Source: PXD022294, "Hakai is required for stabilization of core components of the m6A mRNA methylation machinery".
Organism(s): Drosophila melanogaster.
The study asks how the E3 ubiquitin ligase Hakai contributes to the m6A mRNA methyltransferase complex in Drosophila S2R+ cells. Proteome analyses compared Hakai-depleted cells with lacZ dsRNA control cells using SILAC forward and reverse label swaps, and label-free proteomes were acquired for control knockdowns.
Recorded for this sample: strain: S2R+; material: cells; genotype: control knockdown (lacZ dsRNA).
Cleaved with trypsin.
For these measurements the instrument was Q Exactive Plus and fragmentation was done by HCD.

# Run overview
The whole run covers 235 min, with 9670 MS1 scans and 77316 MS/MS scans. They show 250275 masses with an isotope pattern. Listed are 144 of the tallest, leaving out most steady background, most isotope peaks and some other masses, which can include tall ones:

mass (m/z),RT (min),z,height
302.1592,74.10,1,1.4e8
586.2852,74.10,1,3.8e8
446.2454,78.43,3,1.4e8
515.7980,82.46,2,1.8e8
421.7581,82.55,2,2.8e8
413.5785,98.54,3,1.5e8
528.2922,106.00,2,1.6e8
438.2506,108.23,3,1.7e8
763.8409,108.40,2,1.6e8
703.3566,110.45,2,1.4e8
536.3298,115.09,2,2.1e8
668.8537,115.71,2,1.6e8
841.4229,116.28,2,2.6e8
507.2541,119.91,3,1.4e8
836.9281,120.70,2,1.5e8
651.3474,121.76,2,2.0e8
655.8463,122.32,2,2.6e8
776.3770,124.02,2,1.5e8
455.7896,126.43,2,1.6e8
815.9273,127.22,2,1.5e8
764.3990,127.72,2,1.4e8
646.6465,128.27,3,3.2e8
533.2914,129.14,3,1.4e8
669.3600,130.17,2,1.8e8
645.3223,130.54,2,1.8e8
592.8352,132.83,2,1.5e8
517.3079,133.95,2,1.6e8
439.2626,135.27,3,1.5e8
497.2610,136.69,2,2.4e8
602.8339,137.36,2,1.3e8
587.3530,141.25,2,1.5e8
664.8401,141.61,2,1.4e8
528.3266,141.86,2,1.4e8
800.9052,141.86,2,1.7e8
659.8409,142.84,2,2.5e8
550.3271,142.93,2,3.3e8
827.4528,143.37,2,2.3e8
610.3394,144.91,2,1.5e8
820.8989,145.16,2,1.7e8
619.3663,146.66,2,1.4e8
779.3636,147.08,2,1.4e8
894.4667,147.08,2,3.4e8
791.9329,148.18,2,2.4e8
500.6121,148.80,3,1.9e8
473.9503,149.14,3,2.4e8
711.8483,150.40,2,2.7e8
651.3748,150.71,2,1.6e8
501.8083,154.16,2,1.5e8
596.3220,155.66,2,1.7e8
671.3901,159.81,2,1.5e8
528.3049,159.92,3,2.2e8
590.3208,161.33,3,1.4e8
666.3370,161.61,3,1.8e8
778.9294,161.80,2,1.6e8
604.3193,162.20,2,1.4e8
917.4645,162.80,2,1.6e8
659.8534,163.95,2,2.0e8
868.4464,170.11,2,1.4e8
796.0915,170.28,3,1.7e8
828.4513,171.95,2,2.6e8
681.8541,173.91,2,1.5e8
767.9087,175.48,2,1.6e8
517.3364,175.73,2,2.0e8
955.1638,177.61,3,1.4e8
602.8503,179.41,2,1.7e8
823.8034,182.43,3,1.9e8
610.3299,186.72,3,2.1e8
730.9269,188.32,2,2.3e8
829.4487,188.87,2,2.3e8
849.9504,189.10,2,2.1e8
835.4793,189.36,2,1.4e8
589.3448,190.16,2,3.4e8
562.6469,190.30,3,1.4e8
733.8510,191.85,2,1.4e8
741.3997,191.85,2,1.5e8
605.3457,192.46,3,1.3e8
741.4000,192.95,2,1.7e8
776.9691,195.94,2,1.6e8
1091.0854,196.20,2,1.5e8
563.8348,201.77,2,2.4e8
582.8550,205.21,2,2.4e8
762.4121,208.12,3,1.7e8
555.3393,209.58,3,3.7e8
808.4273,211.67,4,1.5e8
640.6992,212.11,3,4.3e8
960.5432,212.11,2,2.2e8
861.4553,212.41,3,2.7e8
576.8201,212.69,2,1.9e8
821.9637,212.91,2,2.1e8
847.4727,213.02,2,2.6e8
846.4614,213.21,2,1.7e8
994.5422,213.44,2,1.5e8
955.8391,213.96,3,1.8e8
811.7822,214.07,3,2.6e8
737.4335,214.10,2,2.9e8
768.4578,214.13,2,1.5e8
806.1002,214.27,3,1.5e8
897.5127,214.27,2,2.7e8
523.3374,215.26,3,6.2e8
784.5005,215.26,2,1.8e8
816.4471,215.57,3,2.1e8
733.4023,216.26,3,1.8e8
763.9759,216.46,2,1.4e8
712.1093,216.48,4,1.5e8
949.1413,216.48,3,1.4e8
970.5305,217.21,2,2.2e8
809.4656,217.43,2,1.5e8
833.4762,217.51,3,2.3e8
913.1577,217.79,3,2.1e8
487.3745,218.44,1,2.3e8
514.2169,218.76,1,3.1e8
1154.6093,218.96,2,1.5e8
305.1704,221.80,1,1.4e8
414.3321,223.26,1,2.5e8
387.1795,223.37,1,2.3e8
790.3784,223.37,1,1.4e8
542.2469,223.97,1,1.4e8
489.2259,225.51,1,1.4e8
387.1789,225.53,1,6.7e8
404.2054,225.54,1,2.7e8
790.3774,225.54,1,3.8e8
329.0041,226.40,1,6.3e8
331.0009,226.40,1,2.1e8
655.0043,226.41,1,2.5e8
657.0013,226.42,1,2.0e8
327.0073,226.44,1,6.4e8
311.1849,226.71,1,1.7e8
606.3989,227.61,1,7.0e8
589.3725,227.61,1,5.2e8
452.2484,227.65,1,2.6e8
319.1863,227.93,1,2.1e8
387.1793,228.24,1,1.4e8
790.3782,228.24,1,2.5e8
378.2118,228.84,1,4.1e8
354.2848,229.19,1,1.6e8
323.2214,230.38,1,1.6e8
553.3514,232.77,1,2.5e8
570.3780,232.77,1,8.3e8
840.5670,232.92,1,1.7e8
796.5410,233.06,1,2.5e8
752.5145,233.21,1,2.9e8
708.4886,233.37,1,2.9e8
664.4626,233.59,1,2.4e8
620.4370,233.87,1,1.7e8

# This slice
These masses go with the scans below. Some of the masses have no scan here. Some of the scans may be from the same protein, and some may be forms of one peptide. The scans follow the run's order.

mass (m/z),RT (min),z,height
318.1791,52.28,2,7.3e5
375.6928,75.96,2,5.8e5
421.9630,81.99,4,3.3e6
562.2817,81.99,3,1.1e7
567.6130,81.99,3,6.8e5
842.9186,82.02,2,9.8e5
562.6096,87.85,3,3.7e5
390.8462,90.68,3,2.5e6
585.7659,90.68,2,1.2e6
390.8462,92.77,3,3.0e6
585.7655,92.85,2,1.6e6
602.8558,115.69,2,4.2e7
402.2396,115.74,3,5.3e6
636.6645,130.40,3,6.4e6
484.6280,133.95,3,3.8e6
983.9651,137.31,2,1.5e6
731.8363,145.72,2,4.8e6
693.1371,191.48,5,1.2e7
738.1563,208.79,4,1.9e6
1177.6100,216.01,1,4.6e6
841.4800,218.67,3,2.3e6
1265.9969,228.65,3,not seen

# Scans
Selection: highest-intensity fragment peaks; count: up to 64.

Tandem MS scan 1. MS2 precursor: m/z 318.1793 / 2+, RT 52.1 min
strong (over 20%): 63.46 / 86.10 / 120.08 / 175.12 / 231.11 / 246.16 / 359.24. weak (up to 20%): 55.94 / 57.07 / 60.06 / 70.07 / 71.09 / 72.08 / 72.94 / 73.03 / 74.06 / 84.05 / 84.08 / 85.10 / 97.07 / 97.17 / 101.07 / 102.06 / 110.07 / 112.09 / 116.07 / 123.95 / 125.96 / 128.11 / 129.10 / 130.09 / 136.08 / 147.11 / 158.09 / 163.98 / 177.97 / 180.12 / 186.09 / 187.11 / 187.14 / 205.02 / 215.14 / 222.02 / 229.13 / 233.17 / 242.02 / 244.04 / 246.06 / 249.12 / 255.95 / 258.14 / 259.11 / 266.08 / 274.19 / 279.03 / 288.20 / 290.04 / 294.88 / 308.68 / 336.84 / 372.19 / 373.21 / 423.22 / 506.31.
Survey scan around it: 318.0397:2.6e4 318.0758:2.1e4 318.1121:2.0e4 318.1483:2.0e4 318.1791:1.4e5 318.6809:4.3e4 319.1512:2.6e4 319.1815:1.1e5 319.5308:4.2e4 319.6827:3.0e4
Proposed peptide: unassigned

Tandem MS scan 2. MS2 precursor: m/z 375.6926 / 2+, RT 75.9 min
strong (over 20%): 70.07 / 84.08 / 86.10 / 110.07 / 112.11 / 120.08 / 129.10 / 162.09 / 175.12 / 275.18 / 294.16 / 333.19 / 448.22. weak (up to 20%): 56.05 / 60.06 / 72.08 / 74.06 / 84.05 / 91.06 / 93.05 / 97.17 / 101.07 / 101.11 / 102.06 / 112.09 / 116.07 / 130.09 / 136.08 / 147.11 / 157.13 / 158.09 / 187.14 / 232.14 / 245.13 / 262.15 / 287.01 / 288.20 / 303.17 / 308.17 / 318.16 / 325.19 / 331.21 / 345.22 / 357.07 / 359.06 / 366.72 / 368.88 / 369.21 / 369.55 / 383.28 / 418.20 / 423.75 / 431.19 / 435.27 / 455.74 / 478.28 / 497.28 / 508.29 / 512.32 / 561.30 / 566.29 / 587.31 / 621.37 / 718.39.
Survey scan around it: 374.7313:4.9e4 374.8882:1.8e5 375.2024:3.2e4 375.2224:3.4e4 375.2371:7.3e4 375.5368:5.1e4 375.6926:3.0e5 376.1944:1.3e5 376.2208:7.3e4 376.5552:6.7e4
Proposed peptide: no peptide assigned

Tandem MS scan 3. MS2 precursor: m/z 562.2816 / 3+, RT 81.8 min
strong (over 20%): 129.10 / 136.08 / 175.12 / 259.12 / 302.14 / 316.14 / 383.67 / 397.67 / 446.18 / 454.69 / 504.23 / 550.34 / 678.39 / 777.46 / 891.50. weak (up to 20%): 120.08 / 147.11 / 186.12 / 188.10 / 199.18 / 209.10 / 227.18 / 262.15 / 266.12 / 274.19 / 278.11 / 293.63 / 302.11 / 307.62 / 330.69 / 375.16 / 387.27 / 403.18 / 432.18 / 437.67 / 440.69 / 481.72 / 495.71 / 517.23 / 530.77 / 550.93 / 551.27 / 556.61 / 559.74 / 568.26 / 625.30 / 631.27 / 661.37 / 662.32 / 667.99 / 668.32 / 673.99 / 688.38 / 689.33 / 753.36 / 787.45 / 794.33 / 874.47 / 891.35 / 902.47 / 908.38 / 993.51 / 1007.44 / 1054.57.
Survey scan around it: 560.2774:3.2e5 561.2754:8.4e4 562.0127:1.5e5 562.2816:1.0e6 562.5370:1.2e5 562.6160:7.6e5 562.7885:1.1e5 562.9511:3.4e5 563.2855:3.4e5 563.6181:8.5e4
Proposed peptide: HAGHNNYNVQYLVR [99%]
From: Filamin-A (cher, Q9VEN1)
Fragment matches:
mz,ion
175.12,y1
274.19,y2
387.27,y3
550.34,y4
678.39,y5
777.46,y6
891.50,y7
1054.57,y8
209.10,b2
266.12,b3
403.18,b4
517.23,b5
259.12,b5++
631.27,b6
316.14,b6++
794.33,b7
397.67,b7++
908.38,b8
454.69,b8++
1007.44,b9
504.23,b9++
568.26,b10++
661.37,y5-NH3
874.47,y7-NH3
307.62,b6-NH3++
891.35,b8-NH3
446.18,b8-NH3++
495.71,b9-NH3++
559.74,b10-NH3++
556.61,precursor-NH3+++
278.11,internal NY
136.08,immonium Y

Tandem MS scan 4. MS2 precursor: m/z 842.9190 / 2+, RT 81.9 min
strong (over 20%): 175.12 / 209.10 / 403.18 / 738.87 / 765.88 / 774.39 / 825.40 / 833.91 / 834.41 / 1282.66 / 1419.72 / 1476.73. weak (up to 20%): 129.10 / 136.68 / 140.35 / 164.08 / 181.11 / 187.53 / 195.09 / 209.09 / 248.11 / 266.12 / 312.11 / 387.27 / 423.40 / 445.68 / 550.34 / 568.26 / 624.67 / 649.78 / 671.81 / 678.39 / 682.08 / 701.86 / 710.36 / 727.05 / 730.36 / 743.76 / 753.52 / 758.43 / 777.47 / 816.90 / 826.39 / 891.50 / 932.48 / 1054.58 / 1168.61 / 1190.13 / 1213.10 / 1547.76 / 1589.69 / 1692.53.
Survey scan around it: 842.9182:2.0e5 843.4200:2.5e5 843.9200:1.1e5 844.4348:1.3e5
Same neutral mass as scan 3, in a different charge state and at about the same time. The peaks in common include scan 3's b10++, y1, y3, y4, y5, y6, y7 and y8.
Proposed peptide: HAGHNNYNVQYLVR [99%]
From: Filamin-A (cher, Q9VEN1)
Fragment matches:
mz,ion
175.12,y1
387.27,y3
550.34,y4
678.39,y5
777.47,y6
891.50,y7
1054.58,y8
1168.61,y9
1282.66,y10
1419.72,y11
710.36,y11++
1476.73,y12
738.87,y12++
1547.76,y13
774.39,y13++
209.10,b2
266.12,b3
403.18,b4
568.26,b10++
649.78,b11++
730.36,y12-NH3++
765.88,y13-NH3++
248.11,b3-H2O
445.68,b8-H2O++
181.11,a2
833.91,precursor-H2O++
834.41,precursor-NH3++
195.09,internal GH

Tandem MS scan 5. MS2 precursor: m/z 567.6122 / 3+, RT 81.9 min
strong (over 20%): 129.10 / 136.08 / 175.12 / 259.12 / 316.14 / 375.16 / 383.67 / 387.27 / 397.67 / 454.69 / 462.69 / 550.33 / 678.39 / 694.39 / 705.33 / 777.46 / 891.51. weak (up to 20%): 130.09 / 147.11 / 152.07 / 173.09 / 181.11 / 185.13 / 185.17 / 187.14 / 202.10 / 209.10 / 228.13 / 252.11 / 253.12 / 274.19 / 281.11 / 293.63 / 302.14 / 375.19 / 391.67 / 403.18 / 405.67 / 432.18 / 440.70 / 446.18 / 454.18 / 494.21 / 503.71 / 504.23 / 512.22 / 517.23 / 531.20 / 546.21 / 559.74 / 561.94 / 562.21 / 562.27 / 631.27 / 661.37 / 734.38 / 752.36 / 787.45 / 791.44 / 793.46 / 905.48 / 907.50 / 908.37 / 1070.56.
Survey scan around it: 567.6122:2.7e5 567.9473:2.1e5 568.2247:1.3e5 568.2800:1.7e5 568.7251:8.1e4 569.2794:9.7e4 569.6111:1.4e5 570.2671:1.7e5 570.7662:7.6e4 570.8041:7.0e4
Proposed peptide: unidentified

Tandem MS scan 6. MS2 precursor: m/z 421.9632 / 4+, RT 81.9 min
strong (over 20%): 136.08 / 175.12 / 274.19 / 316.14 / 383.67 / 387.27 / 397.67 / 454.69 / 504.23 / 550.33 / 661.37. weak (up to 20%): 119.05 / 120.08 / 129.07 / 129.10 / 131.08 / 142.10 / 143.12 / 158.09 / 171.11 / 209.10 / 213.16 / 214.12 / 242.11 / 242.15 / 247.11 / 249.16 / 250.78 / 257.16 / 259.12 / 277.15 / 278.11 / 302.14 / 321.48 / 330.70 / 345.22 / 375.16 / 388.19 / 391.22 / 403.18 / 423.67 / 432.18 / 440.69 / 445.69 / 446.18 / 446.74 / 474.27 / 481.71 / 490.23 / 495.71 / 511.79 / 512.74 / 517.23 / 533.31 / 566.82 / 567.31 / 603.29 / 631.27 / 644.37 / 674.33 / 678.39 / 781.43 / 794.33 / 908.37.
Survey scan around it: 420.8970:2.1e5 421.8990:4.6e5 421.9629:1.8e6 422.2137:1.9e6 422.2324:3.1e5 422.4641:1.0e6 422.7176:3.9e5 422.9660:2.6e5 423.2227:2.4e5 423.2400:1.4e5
The same neutral mass as scan 4, at another charge and at about the same time. Shared peaks include scan 4's b2, b4, y1, y3, y4 and y5.
Proposed peptide: HAGHNNYNVQYLVR [99%]
From: Filamin-A (cher, Q9VEN1)
Fragment matches:
mz,ion
175.12,y1
274.19,y2
387.27,y3
550.33,y4
678.39,y5
209.10,b2
403.18,b4
517.23,b5
259.12,b5++
631.27,b6
316.14,b6++
794.33,b7
397.67,b7++
908.37,b8
454.69,b8++
504.23,b9++
158.09,y1-NH3
257.16,y2-NH3
533.31,y4-NH3
661.37,y5-NH3
445.69,b8-H2O++
446.18,b8-NH3++
495.71,b9-NH3++
129.07,internal AG
213.16,internal LV
214.12,internal NV
249.16,internal YL-CO
277.15,internal YL
278.11,internal NY
136.08,immonium Y

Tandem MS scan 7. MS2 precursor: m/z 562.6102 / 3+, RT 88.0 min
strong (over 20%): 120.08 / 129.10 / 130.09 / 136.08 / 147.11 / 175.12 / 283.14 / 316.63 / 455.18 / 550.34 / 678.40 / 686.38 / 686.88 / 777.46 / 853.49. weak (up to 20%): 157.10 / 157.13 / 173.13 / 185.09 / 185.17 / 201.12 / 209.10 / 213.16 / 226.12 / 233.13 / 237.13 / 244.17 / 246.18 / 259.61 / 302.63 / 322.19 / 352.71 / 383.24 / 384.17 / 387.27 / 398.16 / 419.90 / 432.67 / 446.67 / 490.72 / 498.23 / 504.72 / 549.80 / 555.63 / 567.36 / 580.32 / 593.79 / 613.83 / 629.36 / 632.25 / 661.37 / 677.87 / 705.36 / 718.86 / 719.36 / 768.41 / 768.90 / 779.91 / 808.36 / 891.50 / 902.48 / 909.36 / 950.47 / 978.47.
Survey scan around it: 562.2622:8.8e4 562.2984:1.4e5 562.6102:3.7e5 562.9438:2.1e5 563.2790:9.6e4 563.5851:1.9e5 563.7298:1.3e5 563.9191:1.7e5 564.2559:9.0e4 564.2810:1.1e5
Relative to scan 6, this peptide measures about 0.99 Da heavier. The peaks in common include that scan's b2, y1, y3, y4 and y5. Shifted by that mass, divided by the ion's charge: that scan's b5++ to 259.61, b6 to 632.25, b6++ to 316.63, b7++ to 398.16, b8 to 909.36.
Proposed peptide: HAGHN[+0.9840]NYNVQYLVR [80%]; else HAGHNN[+0.9840]YNVQYLVR [15%]
From: Filamin-A (cher, Q9VEN1)
Fragment matches, taking the likeliest candidate:
mz,ion
175.12,y1
387.27,y3
550.34,y4
678.40,y5
777.46,y6
891.50,y7
209.10,b2
259.61,b5++
632.25,b6
316.63,b6++
398.16,b7++
909.36,b8
455.18,b8++
504.72,b9++
661.37,y5-NH3
446.67,b8-NH3++
136.08,immonium Y

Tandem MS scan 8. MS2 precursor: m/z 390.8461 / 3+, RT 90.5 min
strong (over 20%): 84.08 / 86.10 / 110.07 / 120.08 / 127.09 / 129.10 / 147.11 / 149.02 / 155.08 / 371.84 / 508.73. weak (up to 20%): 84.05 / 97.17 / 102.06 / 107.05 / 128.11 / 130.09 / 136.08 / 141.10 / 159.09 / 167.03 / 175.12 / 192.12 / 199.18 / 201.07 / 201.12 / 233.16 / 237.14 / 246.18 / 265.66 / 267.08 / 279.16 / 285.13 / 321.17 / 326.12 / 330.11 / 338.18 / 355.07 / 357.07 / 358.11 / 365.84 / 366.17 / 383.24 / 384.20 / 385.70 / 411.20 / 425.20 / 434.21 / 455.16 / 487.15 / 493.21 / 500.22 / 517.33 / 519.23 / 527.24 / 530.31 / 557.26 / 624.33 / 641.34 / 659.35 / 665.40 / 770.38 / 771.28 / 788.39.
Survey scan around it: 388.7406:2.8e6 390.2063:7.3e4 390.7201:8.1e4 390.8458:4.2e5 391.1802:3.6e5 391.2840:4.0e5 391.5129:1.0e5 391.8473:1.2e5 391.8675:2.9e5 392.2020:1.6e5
Proposed peptide: GPC[+125.0477]EEFHVK [99%]
From: Filamin-A (cher, Q9VEN1)
Fragment matches:
mz,ion
147.11,y1
246.18,y2
383.24,y3
192.12,y3++
530.31,y4
265.66,y4++
659.35,y5
788.39,y6
508.73,y7++
557.26,y8++
371.84,y8+++
155.08,b2
129.10,y1-H2O
130.09,y1-NH3
641.34,y5-H2O
321.17,y5-H2O++
770.38,y6-H2O
385.70,y6-H2O++
500.22,y7-NH3++
127.09,a2
384.20,internal FHV
455.16,internal PC[+125.0477]E
487.15,internal C[+125.0477]EE
84.05,immonium E-H2O
84.08,immonium K-NH3
102.06,immonium E
110.07,immonium H
120.08,immonium F

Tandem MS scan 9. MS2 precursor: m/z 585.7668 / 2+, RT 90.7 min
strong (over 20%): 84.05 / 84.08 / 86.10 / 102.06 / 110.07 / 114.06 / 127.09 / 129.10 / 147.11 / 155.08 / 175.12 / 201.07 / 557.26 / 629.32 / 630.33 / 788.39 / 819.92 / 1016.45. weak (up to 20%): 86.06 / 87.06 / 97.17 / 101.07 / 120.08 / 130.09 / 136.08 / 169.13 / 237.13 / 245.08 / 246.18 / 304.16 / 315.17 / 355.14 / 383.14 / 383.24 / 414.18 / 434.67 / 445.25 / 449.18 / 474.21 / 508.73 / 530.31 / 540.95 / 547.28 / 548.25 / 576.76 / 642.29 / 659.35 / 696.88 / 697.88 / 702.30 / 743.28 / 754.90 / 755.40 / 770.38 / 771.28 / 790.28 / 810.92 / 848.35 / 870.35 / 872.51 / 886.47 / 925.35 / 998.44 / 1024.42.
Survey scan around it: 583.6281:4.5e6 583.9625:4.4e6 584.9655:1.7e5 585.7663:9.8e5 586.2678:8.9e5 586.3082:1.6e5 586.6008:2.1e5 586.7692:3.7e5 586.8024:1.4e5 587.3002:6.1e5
Same neutral mass as scan 8, at another charge and at about the same time. The peaks in common include scan 8's y1, y2, y3, y4, y5, y6, y7++ and y8++.
Proposed peptide: GPC[+125.0477]EEFHVK [99%]
From: Filamin-A (cher, Q9VEN1)
Fragment matches:
mz,ion
147.11,y1
246.18,y2
383.24,y3
530.31,y4
659.35,y5
788.39,y6
1016.45,y7
508.73,y7++
557.26,y8++
155.08,b2
383.14,b3
925.35,b7
1024.42,b8
129.10,y1-H2O
130.09,y1-NH3
770.38,y6-H2O
998.44,y7-H2O
548.25,y8-H2O++
127.09,a2
355.14,a3
576.76,precursor-H2O++
237.13,internal HV
414.18,internal EFH
84.05,immonium E-H2O
84.08,immonium K-NH3
102.06,immonium E
110.07,immonium H
120.08,immonium F

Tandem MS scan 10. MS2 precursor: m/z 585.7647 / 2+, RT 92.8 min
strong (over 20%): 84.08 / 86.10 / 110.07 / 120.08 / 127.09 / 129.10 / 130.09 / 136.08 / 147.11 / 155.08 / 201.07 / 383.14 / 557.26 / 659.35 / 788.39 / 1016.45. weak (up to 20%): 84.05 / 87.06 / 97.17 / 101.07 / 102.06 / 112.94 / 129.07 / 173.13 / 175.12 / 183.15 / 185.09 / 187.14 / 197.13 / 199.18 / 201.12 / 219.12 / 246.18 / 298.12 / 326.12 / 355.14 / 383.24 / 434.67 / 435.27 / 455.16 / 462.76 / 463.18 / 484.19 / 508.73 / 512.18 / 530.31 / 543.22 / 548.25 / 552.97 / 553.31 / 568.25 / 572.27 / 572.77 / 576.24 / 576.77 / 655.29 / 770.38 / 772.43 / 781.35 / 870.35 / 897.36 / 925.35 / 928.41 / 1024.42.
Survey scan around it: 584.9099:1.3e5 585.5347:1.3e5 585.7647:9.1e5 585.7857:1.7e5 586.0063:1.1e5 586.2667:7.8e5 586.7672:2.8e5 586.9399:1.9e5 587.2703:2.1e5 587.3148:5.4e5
Same neutral mass as scan 8, in a different charge state, but 2 min later. Shared peaks include scan 8's y1, y2, y3, y4, y5, y6, y7++ and y8++.
Proposed peptide: GPC[+125.0477]EEFHVK [99%]
From: Filamin-A (cher, Q9VEN1)
Fragment matches:
mz,ion
147.11,y1
246.18,y2
383.24,y3
530.31,y4
659.35,y5
788.39,y6
1016.45,y7
508.73,y7++
557.26,y8++
155.08,b2
383.14,b3
512.18,b4
925.35,b7
463.18,b7++
1024.42,b8
129.10,y1-H2O
130.09,y1-NH3
770.38,y6-H2O
548.25,y8-H2O++
127.09,a2
355.14,a3
484.19,a4
897.36,a7
576.77,precursor-H2O++
298.12,internal PC[+125.0477]-CO
326.12,internal PC[+125.0477]
455.16,internal PC[+125.0477]E
543.22,internal EEFH
84.05,immonium E-H2O
84.08,immonium K-NH3
102.06,immonium E
110.07,immonium H
120.08,immonium F

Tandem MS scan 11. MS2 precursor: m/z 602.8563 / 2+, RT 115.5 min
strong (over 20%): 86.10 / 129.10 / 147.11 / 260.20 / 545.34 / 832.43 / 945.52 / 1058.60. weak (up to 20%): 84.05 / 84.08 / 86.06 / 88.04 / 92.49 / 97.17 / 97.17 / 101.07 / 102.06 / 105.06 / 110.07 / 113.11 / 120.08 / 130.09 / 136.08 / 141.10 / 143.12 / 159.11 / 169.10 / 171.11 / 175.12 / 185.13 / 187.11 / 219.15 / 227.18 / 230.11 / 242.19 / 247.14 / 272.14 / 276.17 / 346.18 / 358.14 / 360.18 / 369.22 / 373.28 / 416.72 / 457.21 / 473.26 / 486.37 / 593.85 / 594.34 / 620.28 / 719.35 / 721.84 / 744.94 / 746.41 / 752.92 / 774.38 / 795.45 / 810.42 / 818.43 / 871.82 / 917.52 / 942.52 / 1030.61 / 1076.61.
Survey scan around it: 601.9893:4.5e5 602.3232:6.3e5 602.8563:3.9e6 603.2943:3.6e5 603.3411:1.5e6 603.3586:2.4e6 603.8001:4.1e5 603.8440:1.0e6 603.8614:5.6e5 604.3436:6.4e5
Proposed peptide: DRGQYVLLIK [99%]
From: Filamin-A (cher, Q9VEN1)
Fragment matches:
mz,ion
147.11,y1
260.20,y2
373.28,y3
486.37,y4
545.34,y9++
272.14,b2
620.28,b5
719.35,b6
360.18,b6++
832.43,b7
416.72,b7++
945.52,b8
473.26,b8++
1058.60,b9
129.10,y1-H2O
130.09,y1-NH3
242.19,y2-H2O
88.04,a1
917.52,a8
1030.61,a9
593.85,precursor-H2O++
594.34,precursor-NH3++
227.18,internal LL
84.05,immonium Q-NH3
84.08,immonium K-NH3
86.10,immonium L/I
101.07,immonium Q
136.08,immonium Y

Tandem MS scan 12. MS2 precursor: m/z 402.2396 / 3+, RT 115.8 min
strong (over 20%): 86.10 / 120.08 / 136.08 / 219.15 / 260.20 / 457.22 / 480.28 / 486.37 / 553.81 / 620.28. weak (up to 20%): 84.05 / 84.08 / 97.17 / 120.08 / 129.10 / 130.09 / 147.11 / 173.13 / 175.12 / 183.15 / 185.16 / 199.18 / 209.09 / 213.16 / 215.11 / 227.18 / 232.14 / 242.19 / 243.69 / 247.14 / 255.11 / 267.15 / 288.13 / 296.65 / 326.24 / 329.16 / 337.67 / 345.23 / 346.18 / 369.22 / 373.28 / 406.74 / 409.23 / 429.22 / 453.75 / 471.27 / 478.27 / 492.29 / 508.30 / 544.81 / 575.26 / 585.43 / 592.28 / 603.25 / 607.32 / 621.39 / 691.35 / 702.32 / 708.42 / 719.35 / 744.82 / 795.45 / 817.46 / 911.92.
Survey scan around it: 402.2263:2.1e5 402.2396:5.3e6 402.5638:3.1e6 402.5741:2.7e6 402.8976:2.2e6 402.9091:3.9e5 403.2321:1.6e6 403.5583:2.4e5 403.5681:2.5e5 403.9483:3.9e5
The same neutral mass as scan 11, at another charge and at about the same time. Recurring here: that scan's b5, b6, y1, y2, y3 and y4.
Proposed peptide: DRGQYVLLIK [99%]
From: Filamin-A (cher, Q9VEN1)
Fragment matches:
mz,ion
147.11,y1
260.20,y2
373.28,y3
486.37,y4
243.69,y4++
585.43,y5
329.16,b3
457.22,b4
620.28,b5
719.35,b6
129.10,y1-H2O
130.09,y1-NH3
242.19,y2-H2O
255.11,b2-NH3
603.25,b5-NH3
702.32,b6-NH3
429.22,a4
592.28,a5
691.35,a6
326.24,internal VLL
84.05,immonium Q-NH3
84.08,immonium K-NH3
86.10,immonium L/I
136.08,immonium Y

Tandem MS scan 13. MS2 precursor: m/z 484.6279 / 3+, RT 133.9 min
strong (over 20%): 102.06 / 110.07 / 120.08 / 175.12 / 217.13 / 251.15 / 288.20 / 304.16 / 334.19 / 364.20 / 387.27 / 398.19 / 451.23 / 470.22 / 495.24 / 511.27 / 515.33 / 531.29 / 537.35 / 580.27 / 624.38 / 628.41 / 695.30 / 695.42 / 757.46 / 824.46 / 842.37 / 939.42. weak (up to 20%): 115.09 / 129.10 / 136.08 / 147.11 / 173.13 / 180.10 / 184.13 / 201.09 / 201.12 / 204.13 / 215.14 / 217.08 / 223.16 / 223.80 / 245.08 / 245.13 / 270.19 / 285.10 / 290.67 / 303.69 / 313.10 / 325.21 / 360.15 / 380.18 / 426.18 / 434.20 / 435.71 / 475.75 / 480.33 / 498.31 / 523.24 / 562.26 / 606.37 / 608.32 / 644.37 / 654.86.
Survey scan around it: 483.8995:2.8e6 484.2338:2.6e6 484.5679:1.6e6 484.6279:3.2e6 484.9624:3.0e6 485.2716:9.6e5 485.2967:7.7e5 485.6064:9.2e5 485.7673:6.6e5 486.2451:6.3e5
Proposed peptide: RLPLGSAELQVIR [99%]
From: Zinc finger SWIM domain-containing protein 8 homolog (Dora, Q9VWN9)
Fragment matches:
mz,ion
175.12,y1
288.20,y2
387.27,y3
515.33,y4
628.41,y5
757.46,y6
270.19,b2
184.13,b3++
480.33,b4
537.35,b5
624.38,b6
695.42,b7
824.46,b8
498.31,y4-NH3
606.37,b6-H2O
303.69,b6-H2O++
102.06,immonium E
Apparently also in the isolation window: LM[+15.9949]HIPFDEFER, 3+, precursor 483.90. Ions: y2 304.16, b3 398.19, y3 451.23, b4 511.27, y4 580.27, b5 608.32, y5 695.30, y6 842.37, y7 939.42

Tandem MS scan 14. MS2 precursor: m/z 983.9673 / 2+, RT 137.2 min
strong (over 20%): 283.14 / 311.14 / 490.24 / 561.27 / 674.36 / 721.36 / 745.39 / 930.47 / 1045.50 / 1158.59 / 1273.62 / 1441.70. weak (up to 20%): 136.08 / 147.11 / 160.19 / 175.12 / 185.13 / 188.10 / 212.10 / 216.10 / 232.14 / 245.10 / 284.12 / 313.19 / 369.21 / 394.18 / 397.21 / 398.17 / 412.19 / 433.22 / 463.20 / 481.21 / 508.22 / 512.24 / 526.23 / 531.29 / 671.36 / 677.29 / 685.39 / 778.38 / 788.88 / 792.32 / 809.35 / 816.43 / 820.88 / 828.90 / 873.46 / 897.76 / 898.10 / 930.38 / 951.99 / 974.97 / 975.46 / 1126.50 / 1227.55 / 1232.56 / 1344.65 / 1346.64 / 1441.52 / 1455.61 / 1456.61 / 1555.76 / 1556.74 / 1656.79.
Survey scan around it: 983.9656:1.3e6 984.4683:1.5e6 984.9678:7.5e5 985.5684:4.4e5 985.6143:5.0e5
Proposed peptide: FYTNPADLDGGAALAGGGSGR [99%]
From: Zinc finger SWIM domain-containing protein 8 homolog (Dora, Q9VWN9)
Fragment matches:
mz,ion
175.12,y1
232.14,y2
433.22,y5
490.24,y6
561.27,y7
674.36,y8
745.39,y9
816.43,y10
873.46,y11
930.47,y12
1045.50,y13
1158.59,y14
1273.62,y15
1344.65,y16
1441.70,y17
721.36,y17++
1555.76,y18
778.38,y18++
1656.79,y19
828.90,y19++
311.14,b2
412.19,b3
526.23,b4
809.35,b7
394.18,b3-H2O
508.22,b4-H2O
677.29,b6-NH3
792.32,b7-NH3
283.14,a2
974.97,precursor-H2O++
975.46,precursor-NH3++
185.13,internal AL
188.10,internal TN-CO
212.10,internal NP
216.10,internal TN
284.12,internal PAD
313.19,internal GAAL
397.21,internal PADL
398.17,internal NPAD
512.24,internal PADLD
136.08,immonium Y

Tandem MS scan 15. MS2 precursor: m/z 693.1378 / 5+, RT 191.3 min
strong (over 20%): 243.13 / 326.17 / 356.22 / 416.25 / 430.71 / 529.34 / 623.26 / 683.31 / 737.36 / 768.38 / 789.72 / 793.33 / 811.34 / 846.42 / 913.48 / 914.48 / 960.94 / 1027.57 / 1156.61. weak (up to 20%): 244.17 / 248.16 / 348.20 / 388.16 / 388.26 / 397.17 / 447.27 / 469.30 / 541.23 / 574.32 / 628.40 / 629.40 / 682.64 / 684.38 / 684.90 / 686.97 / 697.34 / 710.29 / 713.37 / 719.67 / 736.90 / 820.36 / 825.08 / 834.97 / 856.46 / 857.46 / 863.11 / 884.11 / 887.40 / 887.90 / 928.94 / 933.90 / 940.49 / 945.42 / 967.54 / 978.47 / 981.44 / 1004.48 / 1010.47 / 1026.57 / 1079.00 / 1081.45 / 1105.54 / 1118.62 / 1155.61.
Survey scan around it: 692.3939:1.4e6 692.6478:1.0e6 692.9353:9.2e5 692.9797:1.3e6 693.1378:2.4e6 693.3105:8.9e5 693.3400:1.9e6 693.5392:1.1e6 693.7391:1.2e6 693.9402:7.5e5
Proposed peptide: unassigned

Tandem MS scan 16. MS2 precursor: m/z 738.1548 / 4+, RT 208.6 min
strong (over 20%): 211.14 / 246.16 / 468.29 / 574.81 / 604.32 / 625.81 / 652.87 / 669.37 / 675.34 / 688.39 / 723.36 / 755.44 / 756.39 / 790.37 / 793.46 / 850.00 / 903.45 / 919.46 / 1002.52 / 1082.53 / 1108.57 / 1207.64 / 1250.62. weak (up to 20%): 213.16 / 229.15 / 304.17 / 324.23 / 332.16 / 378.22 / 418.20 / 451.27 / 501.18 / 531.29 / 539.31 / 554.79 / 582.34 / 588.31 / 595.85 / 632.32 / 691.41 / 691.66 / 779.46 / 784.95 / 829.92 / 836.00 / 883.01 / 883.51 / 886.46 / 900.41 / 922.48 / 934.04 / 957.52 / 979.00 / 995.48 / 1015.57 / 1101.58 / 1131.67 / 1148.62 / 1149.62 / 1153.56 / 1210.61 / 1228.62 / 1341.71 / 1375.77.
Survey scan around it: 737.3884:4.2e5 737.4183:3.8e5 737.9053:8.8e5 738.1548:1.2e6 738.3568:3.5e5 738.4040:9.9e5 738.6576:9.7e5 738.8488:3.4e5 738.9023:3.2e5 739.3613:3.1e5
Proposed peptide: LLDRDIHTLLNAPLLPAYYSSNPPVR at M+1 [99%]
From: Zinc finger SWIM domain-containing protein 8 homolog (Dora, Q9VWN9)
Fragment matches:
mz,ion
468.29,y4
582.34,y5
669.37,y6
919.46,y8
1082.53,y9
1153.56,y10
1250.62,y11
625.81,y11++
539.31,b9++
595.85,b10++
652.87,b11++
1375.77,b12
688.39,b12++
793.46,b14++
850.00,b15++
934.04,b17++
1015.57,b18++
451.27,y4-NH3
784.95,b14-NH3++
211.14,internal PL
324.23,internal PLL
332.16,internal PAY

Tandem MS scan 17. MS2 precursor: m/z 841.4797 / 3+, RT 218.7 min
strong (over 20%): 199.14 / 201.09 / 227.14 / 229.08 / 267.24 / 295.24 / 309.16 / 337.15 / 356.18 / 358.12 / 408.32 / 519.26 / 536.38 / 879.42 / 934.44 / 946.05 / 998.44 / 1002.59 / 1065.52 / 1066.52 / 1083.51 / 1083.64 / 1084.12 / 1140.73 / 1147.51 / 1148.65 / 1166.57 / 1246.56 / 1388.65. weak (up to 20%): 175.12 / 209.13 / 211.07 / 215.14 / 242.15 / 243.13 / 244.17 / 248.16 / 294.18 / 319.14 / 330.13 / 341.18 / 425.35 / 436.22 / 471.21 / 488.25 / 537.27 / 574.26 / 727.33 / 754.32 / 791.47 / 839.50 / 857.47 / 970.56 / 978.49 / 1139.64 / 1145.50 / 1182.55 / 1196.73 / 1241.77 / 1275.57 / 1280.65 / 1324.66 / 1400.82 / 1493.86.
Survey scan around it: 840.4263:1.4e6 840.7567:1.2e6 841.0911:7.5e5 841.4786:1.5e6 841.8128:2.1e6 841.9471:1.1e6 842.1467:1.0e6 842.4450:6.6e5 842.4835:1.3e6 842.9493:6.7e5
Proposed peptide: not identified

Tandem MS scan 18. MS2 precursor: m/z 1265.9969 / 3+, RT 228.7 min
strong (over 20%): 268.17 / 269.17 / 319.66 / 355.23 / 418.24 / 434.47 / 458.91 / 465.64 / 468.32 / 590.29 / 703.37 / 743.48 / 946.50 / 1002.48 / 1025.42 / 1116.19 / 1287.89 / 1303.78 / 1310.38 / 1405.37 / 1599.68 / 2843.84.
Proposed peptide: none found

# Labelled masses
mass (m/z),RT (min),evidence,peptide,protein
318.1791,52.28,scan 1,no label,-
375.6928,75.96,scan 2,no label,-
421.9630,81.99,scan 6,HAGHNNYNVQYLVR,cher
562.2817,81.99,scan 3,HAGHNNYNVQYLVR,cher
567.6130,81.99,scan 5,no label,-
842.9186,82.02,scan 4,HAGHNNYNVQYLVR,cher
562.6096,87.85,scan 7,HAGHN[+0.9840]NYNVQYLVR (site uncertain),cher
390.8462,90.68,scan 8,GPC[+125.0477]EEFHVK,cher
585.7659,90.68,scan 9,GPC[+125.0477]EEFHVK,cher
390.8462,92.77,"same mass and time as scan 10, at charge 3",GPC[+125.0477]EEFHVK,cher
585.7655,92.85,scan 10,GPC[+125.0477]EEFHVK,cher
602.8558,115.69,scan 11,DRGQYVLLIK,cher
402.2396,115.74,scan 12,DRGQYVLLIK,cher
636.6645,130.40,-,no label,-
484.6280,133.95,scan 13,RLPLGSAELQVIR,Dora
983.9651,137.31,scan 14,FYTNPADLDGGAALAGGGSGR,Dora
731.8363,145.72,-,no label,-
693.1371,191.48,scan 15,no label,-
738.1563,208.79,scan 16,LLDRDIHTLLNAPLLPAYYSSNPPVR at M+1,Dora
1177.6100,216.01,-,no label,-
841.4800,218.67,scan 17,no label,-
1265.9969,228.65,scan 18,no label,-

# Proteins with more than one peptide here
- Scans 3, 4, 6, 7, 8, 9, 10, 11 and 12: 3 peptides of Filamin-A (cher, Q9VEN1). These scans cover residues 2163-2195 of its 2210 residues.
- Scans 13, 14 and 16: 3 peptides of Zinc finger SWIM domain-containing protein 8 homolog (Dora, Q9VWN9). These scans cover residues 599-619, 1072-1084 and 1218-1243 of its 2103 residues.